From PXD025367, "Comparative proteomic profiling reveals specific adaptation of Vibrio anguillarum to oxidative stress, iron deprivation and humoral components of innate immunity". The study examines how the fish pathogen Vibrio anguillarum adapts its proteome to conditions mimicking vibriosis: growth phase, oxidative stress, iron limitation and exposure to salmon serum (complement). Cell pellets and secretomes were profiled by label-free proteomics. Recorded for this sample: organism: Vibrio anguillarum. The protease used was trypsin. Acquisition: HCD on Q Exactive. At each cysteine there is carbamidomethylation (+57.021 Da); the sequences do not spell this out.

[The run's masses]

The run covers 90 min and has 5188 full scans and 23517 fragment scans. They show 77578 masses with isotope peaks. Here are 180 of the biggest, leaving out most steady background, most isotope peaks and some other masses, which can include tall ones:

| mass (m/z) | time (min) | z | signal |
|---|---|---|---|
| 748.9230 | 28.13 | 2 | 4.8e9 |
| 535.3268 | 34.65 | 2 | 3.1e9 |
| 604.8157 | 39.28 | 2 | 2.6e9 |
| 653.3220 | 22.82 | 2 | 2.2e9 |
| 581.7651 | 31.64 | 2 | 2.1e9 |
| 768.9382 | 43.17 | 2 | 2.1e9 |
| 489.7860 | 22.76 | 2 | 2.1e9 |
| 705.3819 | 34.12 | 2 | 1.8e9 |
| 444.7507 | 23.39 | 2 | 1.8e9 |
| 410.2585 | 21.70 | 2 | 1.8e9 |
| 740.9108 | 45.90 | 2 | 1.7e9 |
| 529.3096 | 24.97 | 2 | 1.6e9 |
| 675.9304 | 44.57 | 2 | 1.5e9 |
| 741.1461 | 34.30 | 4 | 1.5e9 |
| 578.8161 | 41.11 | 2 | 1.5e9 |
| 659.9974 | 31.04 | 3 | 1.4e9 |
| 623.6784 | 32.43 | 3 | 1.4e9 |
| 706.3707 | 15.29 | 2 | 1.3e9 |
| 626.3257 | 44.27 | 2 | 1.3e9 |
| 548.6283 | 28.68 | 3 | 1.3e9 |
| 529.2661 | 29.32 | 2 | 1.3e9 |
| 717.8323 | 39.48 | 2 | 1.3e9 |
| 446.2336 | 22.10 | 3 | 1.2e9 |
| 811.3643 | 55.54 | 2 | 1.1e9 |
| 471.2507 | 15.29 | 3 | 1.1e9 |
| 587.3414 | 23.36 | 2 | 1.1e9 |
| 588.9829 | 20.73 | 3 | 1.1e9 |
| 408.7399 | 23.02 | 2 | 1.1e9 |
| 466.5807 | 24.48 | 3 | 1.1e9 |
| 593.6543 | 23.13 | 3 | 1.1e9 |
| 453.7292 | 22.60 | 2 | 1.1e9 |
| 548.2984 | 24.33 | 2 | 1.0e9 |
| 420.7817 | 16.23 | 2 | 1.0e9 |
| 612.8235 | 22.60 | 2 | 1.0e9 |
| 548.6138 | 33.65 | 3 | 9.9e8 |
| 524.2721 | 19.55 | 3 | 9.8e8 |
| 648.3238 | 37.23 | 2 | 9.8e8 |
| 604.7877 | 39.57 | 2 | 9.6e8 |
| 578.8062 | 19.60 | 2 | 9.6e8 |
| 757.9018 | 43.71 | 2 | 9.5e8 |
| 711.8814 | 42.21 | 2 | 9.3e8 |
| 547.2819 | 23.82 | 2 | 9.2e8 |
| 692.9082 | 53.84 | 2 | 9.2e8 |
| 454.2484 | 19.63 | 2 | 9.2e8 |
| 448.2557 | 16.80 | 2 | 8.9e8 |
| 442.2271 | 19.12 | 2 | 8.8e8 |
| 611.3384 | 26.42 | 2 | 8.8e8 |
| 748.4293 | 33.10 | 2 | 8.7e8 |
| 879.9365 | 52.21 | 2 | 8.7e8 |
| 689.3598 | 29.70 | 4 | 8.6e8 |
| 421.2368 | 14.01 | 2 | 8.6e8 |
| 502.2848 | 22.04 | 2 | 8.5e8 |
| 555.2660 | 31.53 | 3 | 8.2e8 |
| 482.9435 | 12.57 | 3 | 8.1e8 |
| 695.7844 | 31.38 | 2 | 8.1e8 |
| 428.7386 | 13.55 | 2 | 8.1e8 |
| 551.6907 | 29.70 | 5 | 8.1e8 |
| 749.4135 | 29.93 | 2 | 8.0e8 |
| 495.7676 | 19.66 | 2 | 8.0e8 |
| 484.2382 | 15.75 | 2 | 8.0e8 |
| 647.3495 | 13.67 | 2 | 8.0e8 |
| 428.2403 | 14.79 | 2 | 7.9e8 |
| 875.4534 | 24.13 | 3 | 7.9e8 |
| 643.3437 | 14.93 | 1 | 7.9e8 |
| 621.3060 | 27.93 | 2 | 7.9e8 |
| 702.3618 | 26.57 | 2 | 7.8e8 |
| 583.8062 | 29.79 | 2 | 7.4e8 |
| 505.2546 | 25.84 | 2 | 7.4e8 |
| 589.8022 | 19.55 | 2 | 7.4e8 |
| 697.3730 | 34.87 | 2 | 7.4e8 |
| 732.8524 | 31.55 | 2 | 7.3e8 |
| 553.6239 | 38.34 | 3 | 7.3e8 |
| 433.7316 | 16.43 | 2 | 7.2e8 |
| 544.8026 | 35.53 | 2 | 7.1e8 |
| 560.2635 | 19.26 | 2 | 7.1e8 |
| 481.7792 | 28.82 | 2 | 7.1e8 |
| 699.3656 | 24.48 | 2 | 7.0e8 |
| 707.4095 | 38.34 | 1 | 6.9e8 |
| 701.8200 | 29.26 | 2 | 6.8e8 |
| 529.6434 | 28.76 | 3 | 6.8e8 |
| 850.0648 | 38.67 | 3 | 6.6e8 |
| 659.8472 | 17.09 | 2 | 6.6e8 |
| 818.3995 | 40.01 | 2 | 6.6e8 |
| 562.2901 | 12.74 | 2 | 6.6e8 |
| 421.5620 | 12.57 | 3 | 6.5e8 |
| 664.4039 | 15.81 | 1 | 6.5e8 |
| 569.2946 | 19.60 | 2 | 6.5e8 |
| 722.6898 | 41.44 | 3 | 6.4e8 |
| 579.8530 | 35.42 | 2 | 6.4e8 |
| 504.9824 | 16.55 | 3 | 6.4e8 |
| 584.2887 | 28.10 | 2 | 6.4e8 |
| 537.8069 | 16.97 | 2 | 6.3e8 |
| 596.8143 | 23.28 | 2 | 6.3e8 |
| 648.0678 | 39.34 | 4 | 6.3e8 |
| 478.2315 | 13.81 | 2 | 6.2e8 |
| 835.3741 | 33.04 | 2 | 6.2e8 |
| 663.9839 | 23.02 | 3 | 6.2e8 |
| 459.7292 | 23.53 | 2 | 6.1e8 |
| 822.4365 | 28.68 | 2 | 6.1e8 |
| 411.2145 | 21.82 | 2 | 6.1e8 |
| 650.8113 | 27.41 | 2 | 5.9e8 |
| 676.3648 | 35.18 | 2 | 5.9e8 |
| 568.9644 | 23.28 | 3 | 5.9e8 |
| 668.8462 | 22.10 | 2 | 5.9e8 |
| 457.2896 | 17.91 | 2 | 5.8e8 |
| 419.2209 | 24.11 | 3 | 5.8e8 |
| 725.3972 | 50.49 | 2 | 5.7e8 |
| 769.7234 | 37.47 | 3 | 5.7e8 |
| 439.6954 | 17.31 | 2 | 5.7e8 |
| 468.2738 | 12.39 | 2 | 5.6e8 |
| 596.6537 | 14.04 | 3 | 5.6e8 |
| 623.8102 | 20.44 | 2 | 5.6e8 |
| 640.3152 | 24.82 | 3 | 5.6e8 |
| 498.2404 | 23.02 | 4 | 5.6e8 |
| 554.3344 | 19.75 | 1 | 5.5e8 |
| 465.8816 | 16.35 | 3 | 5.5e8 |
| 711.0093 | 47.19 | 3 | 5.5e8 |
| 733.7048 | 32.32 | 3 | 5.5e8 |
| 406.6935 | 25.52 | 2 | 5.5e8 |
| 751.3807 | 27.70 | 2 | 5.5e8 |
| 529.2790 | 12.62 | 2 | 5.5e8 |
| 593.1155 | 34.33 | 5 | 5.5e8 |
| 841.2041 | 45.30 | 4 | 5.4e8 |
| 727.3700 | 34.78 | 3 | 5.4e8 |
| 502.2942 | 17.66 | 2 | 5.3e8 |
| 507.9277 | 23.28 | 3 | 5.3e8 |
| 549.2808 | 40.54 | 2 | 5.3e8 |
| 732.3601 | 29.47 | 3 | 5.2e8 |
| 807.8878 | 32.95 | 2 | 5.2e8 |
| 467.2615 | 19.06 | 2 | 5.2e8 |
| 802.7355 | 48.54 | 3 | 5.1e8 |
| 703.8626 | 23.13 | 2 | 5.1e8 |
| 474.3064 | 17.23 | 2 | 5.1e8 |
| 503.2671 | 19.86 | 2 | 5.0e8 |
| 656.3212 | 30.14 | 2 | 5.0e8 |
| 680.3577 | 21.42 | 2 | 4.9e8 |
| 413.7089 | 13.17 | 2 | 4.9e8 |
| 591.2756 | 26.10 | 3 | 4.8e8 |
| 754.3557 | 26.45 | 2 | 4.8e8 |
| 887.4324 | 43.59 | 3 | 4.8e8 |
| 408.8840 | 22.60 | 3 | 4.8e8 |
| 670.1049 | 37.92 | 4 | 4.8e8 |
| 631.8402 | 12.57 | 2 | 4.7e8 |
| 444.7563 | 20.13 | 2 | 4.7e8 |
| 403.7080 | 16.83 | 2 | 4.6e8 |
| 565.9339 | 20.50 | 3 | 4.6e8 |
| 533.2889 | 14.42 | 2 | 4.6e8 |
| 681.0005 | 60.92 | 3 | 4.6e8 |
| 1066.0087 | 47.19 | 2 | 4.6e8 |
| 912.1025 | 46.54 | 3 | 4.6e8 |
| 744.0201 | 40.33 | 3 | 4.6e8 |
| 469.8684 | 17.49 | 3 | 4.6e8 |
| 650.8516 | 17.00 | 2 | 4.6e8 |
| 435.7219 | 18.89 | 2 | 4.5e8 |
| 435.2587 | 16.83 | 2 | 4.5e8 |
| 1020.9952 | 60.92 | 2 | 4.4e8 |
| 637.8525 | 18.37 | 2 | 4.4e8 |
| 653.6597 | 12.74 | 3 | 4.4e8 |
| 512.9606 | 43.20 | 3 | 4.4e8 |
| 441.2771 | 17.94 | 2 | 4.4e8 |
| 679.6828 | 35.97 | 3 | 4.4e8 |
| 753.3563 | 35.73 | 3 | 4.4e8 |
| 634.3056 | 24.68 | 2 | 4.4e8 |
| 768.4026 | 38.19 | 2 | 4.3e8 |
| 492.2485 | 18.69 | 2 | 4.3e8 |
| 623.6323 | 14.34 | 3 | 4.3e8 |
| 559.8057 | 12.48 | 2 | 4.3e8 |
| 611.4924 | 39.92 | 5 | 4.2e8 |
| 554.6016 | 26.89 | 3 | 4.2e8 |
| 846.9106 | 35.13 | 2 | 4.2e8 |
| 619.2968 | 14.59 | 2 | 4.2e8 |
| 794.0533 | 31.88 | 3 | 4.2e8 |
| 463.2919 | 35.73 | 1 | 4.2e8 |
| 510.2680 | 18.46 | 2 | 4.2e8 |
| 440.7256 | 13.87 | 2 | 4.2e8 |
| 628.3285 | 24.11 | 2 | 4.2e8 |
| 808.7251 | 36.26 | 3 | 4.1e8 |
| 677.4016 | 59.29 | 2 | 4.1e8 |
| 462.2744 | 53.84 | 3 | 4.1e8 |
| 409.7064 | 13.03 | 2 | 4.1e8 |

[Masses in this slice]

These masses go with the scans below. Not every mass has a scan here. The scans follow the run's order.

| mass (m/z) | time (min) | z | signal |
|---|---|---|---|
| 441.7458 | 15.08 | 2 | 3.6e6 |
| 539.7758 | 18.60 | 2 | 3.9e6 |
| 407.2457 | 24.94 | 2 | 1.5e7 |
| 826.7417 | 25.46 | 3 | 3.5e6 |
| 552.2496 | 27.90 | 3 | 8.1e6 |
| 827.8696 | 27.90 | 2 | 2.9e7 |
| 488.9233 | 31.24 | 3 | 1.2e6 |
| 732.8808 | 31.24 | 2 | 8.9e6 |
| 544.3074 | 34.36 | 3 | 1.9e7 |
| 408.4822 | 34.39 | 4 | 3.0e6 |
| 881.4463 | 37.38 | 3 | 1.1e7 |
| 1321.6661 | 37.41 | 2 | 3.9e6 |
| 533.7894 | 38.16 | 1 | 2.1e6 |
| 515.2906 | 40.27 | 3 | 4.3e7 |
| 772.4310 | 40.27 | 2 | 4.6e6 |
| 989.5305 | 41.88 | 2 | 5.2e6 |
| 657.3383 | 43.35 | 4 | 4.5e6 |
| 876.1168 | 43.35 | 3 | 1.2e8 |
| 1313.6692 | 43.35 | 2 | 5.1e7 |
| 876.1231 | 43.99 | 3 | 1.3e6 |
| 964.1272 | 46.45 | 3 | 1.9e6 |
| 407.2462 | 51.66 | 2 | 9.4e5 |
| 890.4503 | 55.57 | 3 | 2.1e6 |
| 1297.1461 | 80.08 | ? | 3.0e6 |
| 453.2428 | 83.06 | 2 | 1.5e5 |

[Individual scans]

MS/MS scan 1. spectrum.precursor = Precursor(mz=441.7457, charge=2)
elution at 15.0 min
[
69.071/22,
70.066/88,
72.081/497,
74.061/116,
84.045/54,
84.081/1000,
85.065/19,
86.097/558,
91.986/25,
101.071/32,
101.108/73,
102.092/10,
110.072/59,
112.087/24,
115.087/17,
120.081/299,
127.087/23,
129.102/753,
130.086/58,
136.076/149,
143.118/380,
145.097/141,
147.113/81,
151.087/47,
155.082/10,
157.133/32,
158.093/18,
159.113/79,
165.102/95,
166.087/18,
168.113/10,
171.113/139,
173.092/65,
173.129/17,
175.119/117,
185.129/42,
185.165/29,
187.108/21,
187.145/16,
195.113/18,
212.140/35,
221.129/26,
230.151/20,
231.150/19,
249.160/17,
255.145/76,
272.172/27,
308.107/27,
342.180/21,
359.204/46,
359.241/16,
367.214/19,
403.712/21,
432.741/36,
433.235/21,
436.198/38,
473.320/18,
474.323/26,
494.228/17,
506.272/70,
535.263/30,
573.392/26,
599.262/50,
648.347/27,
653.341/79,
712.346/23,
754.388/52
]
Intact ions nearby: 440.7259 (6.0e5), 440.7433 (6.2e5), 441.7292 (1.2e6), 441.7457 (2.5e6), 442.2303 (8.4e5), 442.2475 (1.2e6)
Peak identities: {"y1": 175.119, "y2": 272.172, "y3": 359.204, "y4": 506.272, "y5": 653.341, "y6": 754.388, "b2": 230.151, "y1-NH3": 158.093, "y2-NH3": 255.145, "y3-NH3": 342.180, "b2-H2O": 212.140, "a1": 101.108, "precursor-H2O 2+": 432.741, "precursor-NH3 2+": 433.235, "P immonium": 70.066, "T immonium": 74.061, "K-NH3 immonium": 84.081, "R-NH3 immonium": 112.087, "F immonium": 120.081}
Peptide call: KTFFSPR, near certain, 99%

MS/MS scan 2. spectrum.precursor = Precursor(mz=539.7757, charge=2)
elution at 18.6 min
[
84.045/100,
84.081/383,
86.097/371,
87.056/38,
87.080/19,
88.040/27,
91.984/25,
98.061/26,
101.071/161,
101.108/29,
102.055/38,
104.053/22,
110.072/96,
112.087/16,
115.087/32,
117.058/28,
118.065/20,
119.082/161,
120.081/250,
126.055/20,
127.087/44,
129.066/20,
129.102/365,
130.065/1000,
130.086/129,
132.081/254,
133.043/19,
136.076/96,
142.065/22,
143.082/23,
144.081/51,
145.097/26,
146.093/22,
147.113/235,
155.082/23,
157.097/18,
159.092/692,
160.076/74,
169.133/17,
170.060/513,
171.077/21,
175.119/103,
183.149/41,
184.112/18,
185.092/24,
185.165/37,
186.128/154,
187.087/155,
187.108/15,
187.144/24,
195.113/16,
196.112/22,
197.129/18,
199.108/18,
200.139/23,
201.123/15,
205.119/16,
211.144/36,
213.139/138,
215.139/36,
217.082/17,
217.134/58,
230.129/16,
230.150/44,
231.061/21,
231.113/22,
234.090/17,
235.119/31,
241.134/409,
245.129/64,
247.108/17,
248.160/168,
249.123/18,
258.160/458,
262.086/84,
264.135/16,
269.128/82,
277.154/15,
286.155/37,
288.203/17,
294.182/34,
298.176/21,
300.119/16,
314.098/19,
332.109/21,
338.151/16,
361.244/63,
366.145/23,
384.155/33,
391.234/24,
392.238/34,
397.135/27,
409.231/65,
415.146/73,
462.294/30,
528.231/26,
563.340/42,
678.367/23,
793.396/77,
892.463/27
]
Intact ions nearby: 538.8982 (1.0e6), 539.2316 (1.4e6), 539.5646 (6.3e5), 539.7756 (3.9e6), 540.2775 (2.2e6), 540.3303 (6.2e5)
Peak identities: {"y1": 147.113, "y2": 248.160, "y3": 361.244, "y4": 462.294, "y5": 563.340, "y6": 678.367, "y7": 793.396, "y8": 892.463, "b2": 286.155, "y1-H2O": 129.102, "y1-NH3": 130.086, "y2-H2O": 230.150, "a2": 258.160, "internal DN[Deamidated]T-H2O": 314.098, "internal DN[Deamidated]T": 332.109, "K-NH3 immonium": 84.081, "L/I immonium": 86.097, "D immonium": 88.040, "K immonium": 101.108, "W immonium": 159.092}
Peptide call: WVDN[Deamidated]TTLTK, near certain, 99%

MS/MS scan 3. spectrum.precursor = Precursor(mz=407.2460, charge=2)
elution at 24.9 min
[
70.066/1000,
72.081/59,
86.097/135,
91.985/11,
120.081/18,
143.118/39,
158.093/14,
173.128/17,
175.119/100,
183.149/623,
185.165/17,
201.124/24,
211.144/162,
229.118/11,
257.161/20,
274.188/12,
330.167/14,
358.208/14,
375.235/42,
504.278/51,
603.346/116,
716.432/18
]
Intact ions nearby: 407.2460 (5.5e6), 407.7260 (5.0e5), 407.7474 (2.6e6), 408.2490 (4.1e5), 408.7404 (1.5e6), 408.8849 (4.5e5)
Peak identities: {"y1": 175.119, "y2": 274.188, "y3": 375.235, "y4": 504.278, "y5": 603.346, "y6": 716.432, "b2": 211.144, "y1-NH3": 158.093, "y2-NH3": 257.161, "y3-NH3": 358.208, "a2": 183.149, "internal TV-CO": 173.128, "internal TV": 201.124, "internal VE": 229.118, "internal VET": 330.167, "P immonium": 70.066, "V immonium": 72.081, "L/I immonium": 86.097}
Peptide call: PIVETVR, near certain, 99%

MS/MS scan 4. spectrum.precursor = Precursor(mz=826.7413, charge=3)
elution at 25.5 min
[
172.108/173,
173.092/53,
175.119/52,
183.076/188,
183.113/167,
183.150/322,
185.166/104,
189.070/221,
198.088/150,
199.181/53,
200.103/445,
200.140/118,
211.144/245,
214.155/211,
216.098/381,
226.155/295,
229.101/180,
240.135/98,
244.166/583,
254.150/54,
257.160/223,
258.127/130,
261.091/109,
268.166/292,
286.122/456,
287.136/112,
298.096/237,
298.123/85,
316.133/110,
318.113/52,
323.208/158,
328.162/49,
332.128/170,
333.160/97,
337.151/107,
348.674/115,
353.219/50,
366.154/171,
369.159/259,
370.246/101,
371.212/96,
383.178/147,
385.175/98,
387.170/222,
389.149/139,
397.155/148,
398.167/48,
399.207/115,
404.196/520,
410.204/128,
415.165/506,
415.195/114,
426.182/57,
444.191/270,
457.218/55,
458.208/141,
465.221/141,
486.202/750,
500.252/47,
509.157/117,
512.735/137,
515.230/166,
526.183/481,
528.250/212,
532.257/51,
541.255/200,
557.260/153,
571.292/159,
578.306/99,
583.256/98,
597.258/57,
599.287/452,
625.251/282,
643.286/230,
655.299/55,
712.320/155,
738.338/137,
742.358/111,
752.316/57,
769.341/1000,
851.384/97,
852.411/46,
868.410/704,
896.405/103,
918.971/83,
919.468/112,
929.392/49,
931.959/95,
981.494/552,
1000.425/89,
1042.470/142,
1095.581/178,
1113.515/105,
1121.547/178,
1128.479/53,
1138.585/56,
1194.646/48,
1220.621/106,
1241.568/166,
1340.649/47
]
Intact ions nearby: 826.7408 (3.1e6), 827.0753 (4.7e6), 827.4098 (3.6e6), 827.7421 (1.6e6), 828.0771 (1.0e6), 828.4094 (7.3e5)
Peak identities: {"y2": 244.166, "y3": 404.196, "y4": 541.255, "y5": 655.299, "y6": 712.320, "y7": 769.341, "y7 2+": 385.175, "y8": 868.410, "y9": 981.494, "b2": 211.144, "b3": 268.166, "b4": 399.207, "b5": 528.250, "b6": 599.287, "b10": 1042.470, "b11": 1113.515, "y2-H2O": 226.155, "y3-NH3": 387.170, "y7-NH3": 752.316, "y8-NH3": 851.384, "y17-NH3 2+": 931.959, "b9-H2O": 896.405, "a2": 183.150, "a4": 371.212, "a5": 500.252, "a6": 571.292, "internal PGM": 286.122, "internal SQA": 287.136, "internal PMS-H2O": 298.123, "internal PMS": 316.133, "internal GME": 318.113, "internal VGGN": 328.162, "internal MEA": 332.128, "internal GGNH": 366.154, "internal GMEA": 389.149, "internal PGME": 415.165, "internal PMSQ": 444.191, "internal PGMEA": 486.202, "internal PMSQA": 515.230, "internal PGMEAP": 583.256}
Peptide call: IPGMEAPMSQAQ[Deamidated]VRLVGGNHCPK, toss-up, 60%; or IPGMEAPMSQAQVRLVGGNHCPK as its M+1 isotope, long shot, 25%
Either deamidation, or the instrument picked a heavier isotope.

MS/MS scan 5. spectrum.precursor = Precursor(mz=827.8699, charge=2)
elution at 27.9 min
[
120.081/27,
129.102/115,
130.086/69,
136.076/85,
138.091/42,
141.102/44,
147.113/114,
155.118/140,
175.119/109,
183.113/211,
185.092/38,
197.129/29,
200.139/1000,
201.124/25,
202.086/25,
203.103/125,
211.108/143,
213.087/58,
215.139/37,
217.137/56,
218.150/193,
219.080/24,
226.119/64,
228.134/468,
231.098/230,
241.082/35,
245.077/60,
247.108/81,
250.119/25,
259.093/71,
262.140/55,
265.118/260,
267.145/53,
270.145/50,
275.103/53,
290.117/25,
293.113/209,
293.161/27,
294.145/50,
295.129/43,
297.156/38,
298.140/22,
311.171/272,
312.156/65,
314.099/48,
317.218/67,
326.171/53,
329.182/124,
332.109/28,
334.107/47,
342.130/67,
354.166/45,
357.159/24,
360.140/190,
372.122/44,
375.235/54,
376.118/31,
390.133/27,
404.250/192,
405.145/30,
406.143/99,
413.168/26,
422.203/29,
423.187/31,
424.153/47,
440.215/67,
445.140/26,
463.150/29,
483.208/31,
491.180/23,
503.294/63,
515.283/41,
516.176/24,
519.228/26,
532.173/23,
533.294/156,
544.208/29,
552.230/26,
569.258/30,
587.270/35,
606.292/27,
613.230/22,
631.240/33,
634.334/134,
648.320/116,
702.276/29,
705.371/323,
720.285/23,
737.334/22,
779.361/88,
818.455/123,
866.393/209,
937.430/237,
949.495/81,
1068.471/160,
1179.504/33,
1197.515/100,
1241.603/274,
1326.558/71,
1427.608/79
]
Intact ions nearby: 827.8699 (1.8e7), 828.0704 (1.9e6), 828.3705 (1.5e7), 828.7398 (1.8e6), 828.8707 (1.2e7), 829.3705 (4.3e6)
Peak identities: {"y1": 147.113, "y2": 218.150, "y3": 317.218, "y4": 404.250, "y5": 533.294, "y6": 648.320, "y7": 779.361, "y8": 866.393, "y9": 937.430, "y10": 1068.471, "y11": 1197.515, "y12": 1326.558, "y13": 1427.608, "b2": 228.134, "b3": 329.182, "b5": 587.270, "y1-H2O": 129.102, "y1-NH3": 130.086, "y2-NH3": 201.124, "y5-H2O": 515.283, "y11-H2O": 1179.504, "b2-NH3": 211.108, "b3-H2O": 311.171, "b3-NH3": 312.156, "b4-H2O": 440.215, "b5-H2O": 569.258, "a2": 200.139, "internal LT-H2O": 197.129, "internal TE-CO": 203.103, "internal TE-H2O": 213.087, "internal LT": 215.139, "internal SM": 219.080, "internal TE": 231.098, "internal EE-H2O": 241.082, "internal DE": 245.077, "internal EE": 259.093, "internal MAS": 290.117, "internal DES-H2O": 314.099, "internal DES": 332.109, "internal SMD": 334.107, "internal TEE-H2O": 342.130, "internal TEE": 360.140, "internal EEM-H2O": 372.122, "internal MDE": 376.118, "internal EEM": 390.133, "internal ASMD": 405.145, "internal SMDE": 463.150, "internal TEEM": 491.180}
Peptide call: NLTEEMASMDESVAK, near certain, 99%

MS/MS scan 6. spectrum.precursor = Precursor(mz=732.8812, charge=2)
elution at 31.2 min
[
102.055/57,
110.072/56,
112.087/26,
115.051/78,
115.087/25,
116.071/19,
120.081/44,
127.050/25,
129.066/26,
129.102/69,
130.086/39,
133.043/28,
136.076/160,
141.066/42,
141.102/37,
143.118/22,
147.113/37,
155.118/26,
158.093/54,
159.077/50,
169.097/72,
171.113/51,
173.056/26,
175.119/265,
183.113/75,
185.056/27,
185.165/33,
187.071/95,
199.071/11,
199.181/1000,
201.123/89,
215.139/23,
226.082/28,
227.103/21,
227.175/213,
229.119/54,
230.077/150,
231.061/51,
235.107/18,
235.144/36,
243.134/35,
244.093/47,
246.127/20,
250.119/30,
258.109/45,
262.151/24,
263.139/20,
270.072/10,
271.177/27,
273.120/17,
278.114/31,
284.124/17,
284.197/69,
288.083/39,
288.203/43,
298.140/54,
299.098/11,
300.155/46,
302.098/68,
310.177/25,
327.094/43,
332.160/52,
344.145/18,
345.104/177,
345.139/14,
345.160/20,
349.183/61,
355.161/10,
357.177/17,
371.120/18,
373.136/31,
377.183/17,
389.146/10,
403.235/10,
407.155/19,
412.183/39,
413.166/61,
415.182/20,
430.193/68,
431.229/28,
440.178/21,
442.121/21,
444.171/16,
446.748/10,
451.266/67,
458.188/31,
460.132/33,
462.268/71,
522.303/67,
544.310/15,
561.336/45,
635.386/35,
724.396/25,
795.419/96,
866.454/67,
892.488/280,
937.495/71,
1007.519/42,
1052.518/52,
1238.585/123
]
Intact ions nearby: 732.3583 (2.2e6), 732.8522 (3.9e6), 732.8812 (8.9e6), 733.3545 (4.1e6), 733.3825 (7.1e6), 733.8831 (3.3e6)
Peak identities: {"y1": 175.119, "y2": 288.203, "y3": 451.266, "y4": 522.303, "y5": 635.386, "y6": 795.419, "y7": 866.454, "y8": 937.495, "y9": 1052.518, "y11": 1238.585, "b2": 227.175, "b3": 284.197, "y1-NH3": 158.093, "y2-NH3": 271.177, "a2": 199.181, "internal IG-CO": 143.118, "internal GE-CO": 159.077, "internal IG": 171.113, "internal GE": 187.071, "internal AY": 235.107, "internal DAA": 258.109, "internal IGE": 300.155, "internal GED": 302.098, "internal ACI": 345.160, "internal GEDA": 373.136, "internal IGED": 415.182, "E immonium": 102.055, "R-NH3 immonium": 112.087, "C(cam) immonium": 133.043, "Y immonium": 136.076}
Peptide call: LIGEDAACIAYIR, near certain, 99%

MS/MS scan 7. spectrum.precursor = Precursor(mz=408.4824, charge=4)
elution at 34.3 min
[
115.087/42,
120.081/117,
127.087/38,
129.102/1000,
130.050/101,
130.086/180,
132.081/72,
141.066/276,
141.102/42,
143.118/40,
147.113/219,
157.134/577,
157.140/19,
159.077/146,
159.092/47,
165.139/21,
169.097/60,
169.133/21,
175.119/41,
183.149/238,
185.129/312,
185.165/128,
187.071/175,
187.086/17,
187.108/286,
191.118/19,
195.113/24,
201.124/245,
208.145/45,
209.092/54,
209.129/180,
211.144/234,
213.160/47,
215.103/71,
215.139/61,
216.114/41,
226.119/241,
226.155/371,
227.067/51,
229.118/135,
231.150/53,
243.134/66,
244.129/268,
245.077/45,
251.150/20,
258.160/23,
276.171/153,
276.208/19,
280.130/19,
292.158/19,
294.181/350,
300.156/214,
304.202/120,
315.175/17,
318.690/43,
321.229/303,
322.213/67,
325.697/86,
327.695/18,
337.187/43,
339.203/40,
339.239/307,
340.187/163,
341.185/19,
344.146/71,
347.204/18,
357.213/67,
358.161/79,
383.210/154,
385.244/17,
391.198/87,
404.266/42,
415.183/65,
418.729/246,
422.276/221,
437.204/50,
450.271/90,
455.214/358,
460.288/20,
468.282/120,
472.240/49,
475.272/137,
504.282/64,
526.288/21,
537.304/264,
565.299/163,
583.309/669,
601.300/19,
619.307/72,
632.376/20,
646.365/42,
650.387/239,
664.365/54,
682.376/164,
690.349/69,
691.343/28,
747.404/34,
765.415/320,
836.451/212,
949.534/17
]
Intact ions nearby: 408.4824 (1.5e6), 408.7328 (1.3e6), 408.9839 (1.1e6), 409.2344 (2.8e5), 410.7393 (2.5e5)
Peak identities: {"y1": 147.113, "y2": 294.181, "y3": 422.276, "y4": 537.304, "y5": 650.387, "y5 2+": 325.697, "y6": 765.415, "y6 2+": 383.210, "y7": 836.451, "y7 2+": 418.729, "y8": 949.534, "y8 2+": 475.272, "b2": 226.155, "b3": 339.239, "b4": 468.282, "b5": 583.309, "b5 2+": 292.158, "b6": 682.376, "y1-H2O": 129.102, "y1-NH3": 130.086, "y2-H2O": 276.171, "y3-H2O": 404.266, "y5-H2O": 632.376, "y6-H2O": 747.404, "b2-H2O": 208.145, "b2-NH3": 209.129, "b3-H2O": 321.229, "b3-NH3": 322.213, "b4-H2O": 450.271, "b5-H2O": 565.299, "b6-H2O": 664.365, "internal LA-CO": 157.134, "internal AD-CO": 159.077, "internal PL-CO": 183.149, "internal LA": 185.129, "internal VL-CO": 185.165, "internal AD": 187.071, "internal DV-CO": 187.108, "internal DL-CO": 201.124, "internal PL": 211.144, "internal VL": 213.160, "internal DV": 215.103, "internal LE-CO": 215.139, "internal ED-H2O": 227.067, "internal DL": 229.118, "internal LE": 243.134, "internal DK": 244.129, "internal ED": 245.077, "internal LAD": 300.156, "internal PLE": 340.187, "internal EDV": 344.146, "internal LDK": 357.213, "internal LED": 358.161, "internal DKF": 391.198, "internal ADLD": 415.183, "internal PLED": 455.214, "internal DLDK": 472.240, "internal LDKF": 504.282, "F immonium": 120.081}
Peptide call: KPLEDVLADLDKFK, near certain, 99%

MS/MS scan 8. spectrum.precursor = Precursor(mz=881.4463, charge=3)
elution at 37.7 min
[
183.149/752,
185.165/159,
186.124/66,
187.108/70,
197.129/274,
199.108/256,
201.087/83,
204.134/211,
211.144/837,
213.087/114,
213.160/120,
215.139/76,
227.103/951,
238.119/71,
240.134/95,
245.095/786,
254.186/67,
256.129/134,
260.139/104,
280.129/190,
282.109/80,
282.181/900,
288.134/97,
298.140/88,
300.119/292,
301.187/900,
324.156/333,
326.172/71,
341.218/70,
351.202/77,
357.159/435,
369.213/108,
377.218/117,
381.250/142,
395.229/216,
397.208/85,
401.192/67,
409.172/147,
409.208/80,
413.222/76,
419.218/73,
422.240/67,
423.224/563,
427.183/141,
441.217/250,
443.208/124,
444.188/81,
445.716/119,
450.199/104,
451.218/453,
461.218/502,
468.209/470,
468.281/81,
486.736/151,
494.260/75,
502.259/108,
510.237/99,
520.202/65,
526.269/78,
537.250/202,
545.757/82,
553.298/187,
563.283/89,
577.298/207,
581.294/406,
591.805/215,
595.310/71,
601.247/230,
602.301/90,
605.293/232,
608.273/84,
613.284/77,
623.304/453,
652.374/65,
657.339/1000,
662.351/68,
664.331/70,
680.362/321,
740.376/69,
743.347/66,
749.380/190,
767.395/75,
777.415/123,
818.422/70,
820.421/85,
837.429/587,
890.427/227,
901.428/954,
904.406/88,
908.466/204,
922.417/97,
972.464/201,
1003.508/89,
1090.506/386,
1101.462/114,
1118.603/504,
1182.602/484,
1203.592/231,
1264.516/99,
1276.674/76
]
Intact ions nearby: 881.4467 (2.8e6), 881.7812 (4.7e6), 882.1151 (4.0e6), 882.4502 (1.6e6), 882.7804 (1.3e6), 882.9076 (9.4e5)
Peak identities: {"y2": 204.134, "y3": 301.187, "y4": 461.218, "y6": 657.339, "y8": 901.428, "y8 2+": 451.218, "y9": 972.464, "y9 2+": 486.736, "y11": 1182.602, "y11 2+": 591.805, "b2": 201.087, "b3": 298.140, "b4": 427.183, "b6": 623.304, "b9": 922.417, "b11": 1090.506, "b12": 1203.592, "y2-H2O": 186.124, "y2-NH3": 187.108, "y4-H2O": 443.208, "y4-NH3": 444.188, "y7-CH4SO": 740.376, "y8-CH4SO": 837.429, "y8-CH4SO 2+": 419.218, "y9-CH4SO": 908.466, "y11-CH4SO": 1118.603, "y13-CH4SO": 1276.674, "b3-H2O": 280.129, "b4-H2O": 409.172, "b6-H2O": 605.293, "b9-H2O": 904.406, "a6": 595.310, "internal SPA-H2O": 238.119, "internal SPA": 256.129, "internal PDS-H2O": 282.109, "internal PAI": 282.181, "internal PDS": 300.119, "internal PEP": 324.156, "internal EPV": 326.172, "internal PVC": 357.159, "internal SPAI": 369.213, "internal PAIV": 381.250, "internal PVPD": 409.208, "internal PEPV": 423.224, "internal PM[Oxidation]PV": 441.217, "internal PDSPA": 468.209, "internal PAIVS": 468.281, "internal PLAPM[Oxidation]": 526.269, "internal PDSPAI": 581.294, "internal PM[Oxidation]PVC": 601.247}
Peptide call: EAPEPVPDSPAIVSAPLAPM[Oxidation]PVCPGK, near certain, 99%

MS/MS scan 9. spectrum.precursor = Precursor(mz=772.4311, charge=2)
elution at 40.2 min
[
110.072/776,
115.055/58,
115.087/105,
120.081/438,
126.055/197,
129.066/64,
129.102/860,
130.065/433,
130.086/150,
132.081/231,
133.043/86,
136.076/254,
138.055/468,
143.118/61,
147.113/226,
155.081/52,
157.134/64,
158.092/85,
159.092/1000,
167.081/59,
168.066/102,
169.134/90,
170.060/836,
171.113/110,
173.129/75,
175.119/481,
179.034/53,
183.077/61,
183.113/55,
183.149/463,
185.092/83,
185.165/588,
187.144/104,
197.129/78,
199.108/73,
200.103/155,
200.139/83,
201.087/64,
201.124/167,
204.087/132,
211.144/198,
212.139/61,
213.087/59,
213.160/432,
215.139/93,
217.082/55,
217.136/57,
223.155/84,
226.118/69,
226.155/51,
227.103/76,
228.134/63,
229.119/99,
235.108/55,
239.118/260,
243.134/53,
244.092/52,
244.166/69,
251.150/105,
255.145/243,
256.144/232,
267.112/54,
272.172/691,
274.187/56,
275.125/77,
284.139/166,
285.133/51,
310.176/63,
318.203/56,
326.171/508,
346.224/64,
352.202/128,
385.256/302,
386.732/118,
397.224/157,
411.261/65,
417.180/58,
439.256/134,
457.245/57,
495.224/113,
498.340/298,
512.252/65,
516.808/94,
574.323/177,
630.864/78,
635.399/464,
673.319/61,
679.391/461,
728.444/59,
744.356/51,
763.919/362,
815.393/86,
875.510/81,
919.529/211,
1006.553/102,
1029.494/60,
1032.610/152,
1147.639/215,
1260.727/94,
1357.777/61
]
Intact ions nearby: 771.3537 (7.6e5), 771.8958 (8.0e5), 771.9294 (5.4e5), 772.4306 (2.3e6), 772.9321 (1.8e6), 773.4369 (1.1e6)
Peak identities: {"y1": 175.119, "y2": 272.172, "y3": 385.256, "y4": 498.340, "y5": 635.399, "y6 2+": 386.732, "y7": 919.529, "y8": 1032.610, "y8 2+": 516.808, "y9": 1147.639, "y9 2+": 574.323, "y10": 1260.727, "y10 2+": 630.864, "y11": 1357.777, "y11 2+": 679.391, "b2": 284.139, "b3": 397.224, "b4": 512.252, "y1-NH3": 158.092, "y2-NH3": 255.145, "a2": 256.144, "precursor-NH3 2+": 763.919, "internal PI-CO": 183.149, "internal ID-CO": 201.124, "internal PI": 211.144, "internal HL-CO": 223.155, "internal ID": 229.119, "internal HL": 251.150, "internal HH": 275.125, "internal FH": 285.133, "internal PID": 326.171, "internal PIDL": 439.256, "H immonium": 110.072, "F immonium": 120.081, "W immonium": 159.092}
Peptide call: WPIDLFHHLLPR, near certain, 99%
Likely also present: IVIGMDVAASEFYK [z=2] - y1 147.113, b2 213.160, y2 310.176, y3 457.245, y5 673.319, y6 744.356, y7 815.393, y9 1029.494

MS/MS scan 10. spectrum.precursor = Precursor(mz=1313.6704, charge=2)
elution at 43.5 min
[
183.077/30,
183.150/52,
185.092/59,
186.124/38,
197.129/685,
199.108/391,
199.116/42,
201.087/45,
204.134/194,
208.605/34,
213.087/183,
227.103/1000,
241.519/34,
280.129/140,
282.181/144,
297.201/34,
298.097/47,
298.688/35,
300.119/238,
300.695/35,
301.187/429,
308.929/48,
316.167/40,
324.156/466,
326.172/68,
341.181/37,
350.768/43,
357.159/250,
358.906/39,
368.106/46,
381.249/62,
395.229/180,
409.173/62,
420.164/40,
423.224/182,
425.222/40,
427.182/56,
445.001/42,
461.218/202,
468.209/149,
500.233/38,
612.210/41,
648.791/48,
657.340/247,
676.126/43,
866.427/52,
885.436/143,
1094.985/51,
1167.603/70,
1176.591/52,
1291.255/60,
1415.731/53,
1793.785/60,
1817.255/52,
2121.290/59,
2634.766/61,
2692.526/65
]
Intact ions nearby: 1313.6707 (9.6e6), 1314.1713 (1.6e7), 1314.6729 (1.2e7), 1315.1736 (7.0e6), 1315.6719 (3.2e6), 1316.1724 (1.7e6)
Compared with scan 8, this peptide measures about 15.99 Da lighter. Recurring here: scan 8's b2, b4, y2, y3, y4 and y6. Shifted by that mass: that scan's y8 to 885.436.
Peak identities: {"y2": 204.134, "y3": 301.187, "y4": 461.218, "y6": 657.340, "y8": 885.436, "b2": 201.087, "b4": 427.182, "y2-H2O": 186.124, "b2-H2O": 183.077, "b3-H2O": 280.129, "b4-H2O": 409.173, "internal PAI": 282.181, "internal PDS": 300.119, "internal PEP": 324.156, "internal EPV": 326.172, "internal PVC": 357.159, "internal PAIV": 381.249, "internal PEPV": 423.224, "internal PMPV": 425.222, "internal PDSPA": 468.209}
Peptide call: EAPEPVPDSPAIVSAPLAPMPVCPGK, very likely, 90%

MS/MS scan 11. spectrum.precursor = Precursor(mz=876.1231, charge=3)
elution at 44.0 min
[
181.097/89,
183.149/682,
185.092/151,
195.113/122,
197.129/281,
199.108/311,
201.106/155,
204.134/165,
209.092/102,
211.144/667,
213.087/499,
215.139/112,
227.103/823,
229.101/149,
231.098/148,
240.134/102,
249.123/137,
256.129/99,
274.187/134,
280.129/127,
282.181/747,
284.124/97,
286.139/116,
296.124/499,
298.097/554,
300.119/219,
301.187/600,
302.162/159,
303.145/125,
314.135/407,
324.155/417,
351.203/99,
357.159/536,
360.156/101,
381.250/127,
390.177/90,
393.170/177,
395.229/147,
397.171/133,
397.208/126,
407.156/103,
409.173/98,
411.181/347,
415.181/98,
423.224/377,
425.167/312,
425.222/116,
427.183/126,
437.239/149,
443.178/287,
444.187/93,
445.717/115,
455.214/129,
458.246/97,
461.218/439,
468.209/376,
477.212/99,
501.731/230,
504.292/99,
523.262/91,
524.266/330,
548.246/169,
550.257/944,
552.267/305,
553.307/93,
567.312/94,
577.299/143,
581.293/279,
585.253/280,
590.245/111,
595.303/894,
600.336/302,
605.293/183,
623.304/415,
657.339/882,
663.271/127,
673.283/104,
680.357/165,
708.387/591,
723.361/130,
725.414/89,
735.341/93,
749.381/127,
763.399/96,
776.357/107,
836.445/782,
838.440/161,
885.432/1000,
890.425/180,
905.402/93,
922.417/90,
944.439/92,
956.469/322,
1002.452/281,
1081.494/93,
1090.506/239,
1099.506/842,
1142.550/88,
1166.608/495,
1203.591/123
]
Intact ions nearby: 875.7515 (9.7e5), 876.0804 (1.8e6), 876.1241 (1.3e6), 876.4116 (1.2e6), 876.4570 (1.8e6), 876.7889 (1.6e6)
The same neutral mass as scan 10, at another charge and at about the same time. Shared peaks include that scan's b4, y2, y3, y4, y6 and y8.
Peak identities: {"y2": 204.134, "y3": 301.187, "y4": 461.218, "y6": 657.339, "y8": 885.432, "y9": 956.469, "y11": 1166.608, "b4": 427.183, "b6": 623.304, "b9": 922.417, "b11": 1090.506, "b12": 1203.591, "y4-NH3": 444.187, "b3-H2O": 280.129, "b4-H2O": 409.173, "b6-H2O": 605.293, "internal SPA": 256.129, "internal PAI": 282.181, "internal PDS": 300.119, "internal PEP": 324.155, "internal PVC": 357.159, "internal PAIV": 381.250, "internal PDSP": 397.171, "internal PEPV": 423.224, "internal PMPV": 425.222, "internal PDSPA": 468.209, "internal PDSPAI": 581.293, "internal PMPVC": 585.253}
Peptide call: EAPEPVPDSPAIVSAPLAPMPVCPGK, very likely, 90%

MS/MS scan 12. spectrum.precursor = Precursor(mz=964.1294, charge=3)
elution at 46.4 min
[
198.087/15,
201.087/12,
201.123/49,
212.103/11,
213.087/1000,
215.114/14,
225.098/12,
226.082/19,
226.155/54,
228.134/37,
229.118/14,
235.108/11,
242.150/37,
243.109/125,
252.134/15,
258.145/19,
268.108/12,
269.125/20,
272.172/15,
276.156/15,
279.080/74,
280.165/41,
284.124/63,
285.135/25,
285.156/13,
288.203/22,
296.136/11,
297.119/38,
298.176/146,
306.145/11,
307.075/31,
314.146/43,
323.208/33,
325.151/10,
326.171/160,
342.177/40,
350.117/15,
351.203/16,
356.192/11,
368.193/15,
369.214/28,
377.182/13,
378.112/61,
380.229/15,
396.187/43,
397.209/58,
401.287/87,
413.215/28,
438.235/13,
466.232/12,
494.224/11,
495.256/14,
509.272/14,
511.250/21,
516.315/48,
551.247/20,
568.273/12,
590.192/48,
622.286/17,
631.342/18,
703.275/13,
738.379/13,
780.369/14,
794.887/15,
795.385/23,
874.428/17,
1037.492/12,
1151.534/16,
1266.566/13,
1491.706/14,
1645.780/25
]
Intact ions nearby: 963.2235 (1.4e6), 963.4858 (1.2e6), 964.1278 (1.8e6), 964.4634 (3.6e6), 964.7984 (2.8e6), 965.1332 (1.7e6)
Peak identities: {"y2": 288.203, "y3": 401.287, "y4": 516.315, "y5": 631.342, "y7": 874.428, "y8": 1037.492, "y9": 1151.534, "y10": 1266.566, "y12": 1491.706, "y13 2+": 794.887, "y14": 1645.780, "y13 2+ isotope": 795.385}
Peptide call: CYAPDIANGAVIGPPKDNYNEDDILR, very likely, 90%

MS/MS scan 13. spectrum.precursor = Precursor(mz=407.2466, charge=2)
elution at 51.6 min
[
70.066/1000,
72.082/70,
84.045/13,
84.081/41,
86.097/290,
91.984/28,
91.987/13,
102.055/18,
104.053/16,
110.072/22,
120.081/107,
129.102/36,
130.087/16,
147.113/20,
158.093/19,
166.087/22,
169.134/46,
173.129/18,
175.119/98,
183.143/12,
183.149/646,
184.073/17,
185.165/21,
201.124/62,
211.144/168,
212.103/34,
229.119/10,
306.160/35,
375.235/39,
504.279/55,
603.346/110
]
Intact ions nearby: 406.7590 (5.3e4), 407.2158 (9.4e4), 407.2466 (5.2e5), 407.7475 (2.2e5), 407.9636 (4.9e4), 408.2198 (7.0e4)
Same precursor as scan 3, but 27 min later. Recurring here: scan 3's b2, y1, y3, y4 and y5.
Peak identities: {"y1": 175.119, "y3": 375.235, "y4": 504.279, "y5": 603.346, "b2": 211.144, "y1-NH3": 158.093, "a2": 183.149, "internal TV-CO": 173.129, "internal TV": 201.124, "internal VE": 229.119, "P immonium": 70.066, "V immonium": 72.082, "E-H2O immonium": 84.045, "L/I immonium": 86.097, "E immonium": 102.055}
Peptide call: PIVETVR, very likely, 95%

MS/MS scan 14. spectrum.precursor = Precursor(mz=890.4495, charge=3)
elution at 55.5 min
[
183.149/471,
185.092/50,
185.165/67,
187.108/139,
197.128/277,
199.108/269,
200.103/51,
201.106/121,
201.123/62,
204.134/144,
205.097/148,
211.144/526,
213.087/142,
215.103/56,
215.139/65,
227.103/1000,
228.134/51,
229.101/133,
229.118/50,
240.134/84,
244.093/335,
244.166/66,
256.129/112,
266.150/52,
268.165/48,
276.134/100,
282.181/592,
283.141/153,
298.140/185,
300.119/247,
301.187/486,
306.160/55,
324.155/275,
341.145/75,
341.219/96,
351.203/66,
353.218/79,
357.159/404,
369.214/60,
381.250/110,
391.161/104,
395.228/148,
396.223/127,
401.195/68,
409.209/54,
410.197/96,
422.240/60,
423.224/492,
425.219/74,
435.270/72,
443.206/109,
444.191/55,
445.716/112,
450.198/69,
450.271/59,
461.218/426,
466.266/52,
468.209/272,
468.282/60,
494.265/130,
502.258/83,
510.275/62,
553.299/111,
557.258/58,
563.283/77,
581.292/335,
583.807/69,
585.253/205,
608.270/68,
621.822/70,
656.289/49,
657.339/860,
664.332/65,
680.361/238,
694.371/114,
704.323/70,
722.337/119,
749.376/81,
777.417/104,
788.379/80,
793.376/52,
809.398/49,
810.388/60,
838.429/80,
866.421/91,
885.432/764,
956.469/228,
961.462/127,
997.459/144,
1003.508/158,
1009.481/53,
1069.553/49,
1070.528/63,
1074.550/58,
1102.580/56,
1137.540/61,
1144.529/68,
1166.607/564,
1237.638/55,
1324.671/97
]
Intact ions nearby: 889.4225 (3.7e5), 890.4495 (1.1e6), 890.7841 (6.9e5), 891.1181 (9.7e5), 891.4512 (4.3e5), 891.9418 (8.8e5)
Compared with scan 11, this peptide measures about 42.98 Da heavier. Shared peaks include that scan's y2, y3, y4, y6, y8, y9 and y11.
Peak identities: {"y2": 204.134, "y3": 301.187, "y4": 461.218, "y6": 657.339, "y7": 788.379, "y8": 885.432, "y9": 956.469, "y10": 1069.553, "y11": 1166.607, "y11 2+": 583.807, "y12": 1237.638, "y13": 1324.671, "b2": 244.093, "b3": 341.145, "y2-NH3": 187.108, "y4-H2O": 443.206, "y4-NH3": 444.191, "internal SPA": 256.129, "internal PAI": 282.181, "internal APE": 298.140, "internal PDS": 300.119, "internal PEP": 324.155, "internal APLA": 353.218, "internal PVC": 357.159, "internal SPAI": 369.214, "internal PAIV": 381.250, "internal PVPD": 409.209, "internal PEPV": 423.224, "internal PMPV": 425.219, "internal PDSPA": 468.209, "internal PAIVS": 468.282, "internal PLAPM": 510.275, "internal PDSPAI": 581.292, "internal PMPVC": 585.253}
Peptide call: [Carbamyl]-EAPEPVPDSPAIVSAPLAPMPVCPGK, very likely, 90%

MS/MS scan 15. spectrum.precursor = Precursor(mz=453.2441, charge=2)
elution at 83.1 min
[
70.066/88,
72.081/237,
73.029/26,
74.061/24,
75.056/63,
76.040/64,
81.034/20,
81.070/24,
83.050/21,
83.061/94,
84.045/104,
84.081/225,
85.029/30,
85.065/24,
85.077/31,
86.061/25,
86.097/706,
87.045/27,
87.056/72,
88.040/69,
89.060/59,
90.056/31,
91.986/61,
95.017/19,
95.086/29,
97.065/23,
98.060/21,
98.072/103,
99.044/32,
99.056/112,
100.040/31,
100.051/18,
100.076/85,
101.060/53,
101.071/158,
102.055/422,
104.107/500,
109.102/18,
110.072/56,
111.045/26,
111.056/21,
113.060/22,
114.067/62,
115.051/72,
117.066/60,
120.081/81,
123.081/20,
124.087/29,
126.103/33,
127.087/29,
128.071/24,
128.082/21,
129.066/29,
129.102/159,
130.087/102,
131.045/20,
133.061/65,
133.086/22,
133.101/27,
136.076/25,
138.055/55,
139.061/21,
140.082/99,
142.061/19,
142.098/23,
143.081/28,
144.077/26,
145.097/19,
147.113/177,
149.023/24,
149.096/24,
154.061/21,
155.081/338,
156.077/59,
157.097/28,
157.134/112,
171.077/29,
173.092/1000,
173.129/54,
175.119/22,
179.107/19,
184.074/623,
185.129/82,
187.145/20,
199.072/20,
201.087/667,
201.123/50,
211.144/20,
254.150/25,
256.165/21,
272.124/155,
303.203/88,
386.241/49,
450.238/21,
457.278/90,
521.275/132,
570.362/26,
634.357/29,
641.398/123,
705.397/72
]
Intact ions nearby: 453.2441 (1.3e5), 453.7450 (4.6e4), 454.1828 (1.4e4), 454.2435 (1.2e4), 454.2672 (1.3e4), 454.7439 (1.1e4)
Peak identities: {"y1": 147.113, "y3": 303.203, "y4": 450.238, "y5": 521.275, "y6": 634.357, "y7": 705.397, "b2": 201.087, "b3": 272.124, "y1-H2O": 129.102, "y1-NH3": 130.087, "y4-CH4SO": 386.241, "y5-CH4SO": 457.278, "y6-CH4SO": 570.362, "y7-CH4SO": 641.398, "a2": 173.092, "internal ALA": 256.165, "V immonium": 72.081, "E-H2O immonium": 84.045, "K-NH3 immonium": 84.081, "L/I immonium": 86.097, "E immonium": 102.055}
Peptide call: AEALAM[Oxidation]GVK, near certain, 99%

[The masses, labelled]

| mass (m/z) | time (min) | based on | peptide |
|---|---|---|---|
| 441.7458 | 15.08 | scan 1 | KTFFSPR |
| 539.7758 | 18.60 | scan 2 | WVDN[Deamidated]TTLTK |
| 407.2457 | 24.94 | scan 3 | PIVETVR |
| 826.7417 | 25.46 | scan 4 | IPGMEAPMSQAQ[Deamidated]VRLVGGNHCPK (uncertain) |
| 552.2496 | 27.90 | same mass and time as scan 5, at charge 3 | NLTEEMASMDESVAK |
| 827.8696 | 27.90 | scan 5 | NLTEEMASMDESVAK |
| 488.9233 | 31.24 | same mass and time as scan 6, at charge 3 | LIGEDAACIAYIR |
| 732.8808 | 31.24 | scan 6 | LIGEDAACIAYIR |
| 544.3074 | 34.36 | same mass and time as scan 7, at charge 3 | KPLEDVLADLDKFK |
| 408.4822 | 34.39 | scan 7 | KPLEDVLADLDKFK |
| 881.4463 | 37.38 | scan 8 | EAPEPVPDSPAIVSAPLAPM[Oxidation]PVCPGK |
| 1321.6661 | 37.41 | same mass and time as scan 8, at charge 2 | EAPEPVPDSPAIVSAPLAPM[Oxidation]PVCPGK |
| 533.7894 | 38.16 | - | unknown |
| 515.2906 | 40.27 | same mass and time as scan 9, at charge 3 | WPIDLFHHLLPR |
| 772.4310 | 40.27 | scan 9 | WPIDLFHHLLPR |
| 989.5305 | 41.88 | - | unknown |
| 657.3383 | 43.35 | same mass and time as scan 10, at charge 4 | EAPEPVPDSPAIVSAPLAPMPVCPGK |
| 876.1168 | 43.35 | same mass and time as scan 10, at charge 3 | EAPEPVPDSPAIVSAPLAPMPVCPGK |
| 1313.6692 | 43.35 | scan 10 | EAPEPVPDSPAIVSAPLAPMPVCPGK |
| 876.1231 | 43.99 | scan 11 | EAPEPVPDSPAIVSAPLAPMPVCPGK |
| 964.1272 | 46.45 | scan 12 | CYAPDIANGAVIGPPKDNYNEDDILR |
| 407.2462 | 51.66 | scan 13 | PIVETVR |
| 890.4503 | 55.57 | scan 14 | [Carbamyl]-EAPEPVPDSPAIVSAPLAPMPVCPGK |
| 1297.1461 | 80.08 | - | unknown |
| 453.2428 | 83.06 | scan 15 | AEALAM[Oxidation]GVK |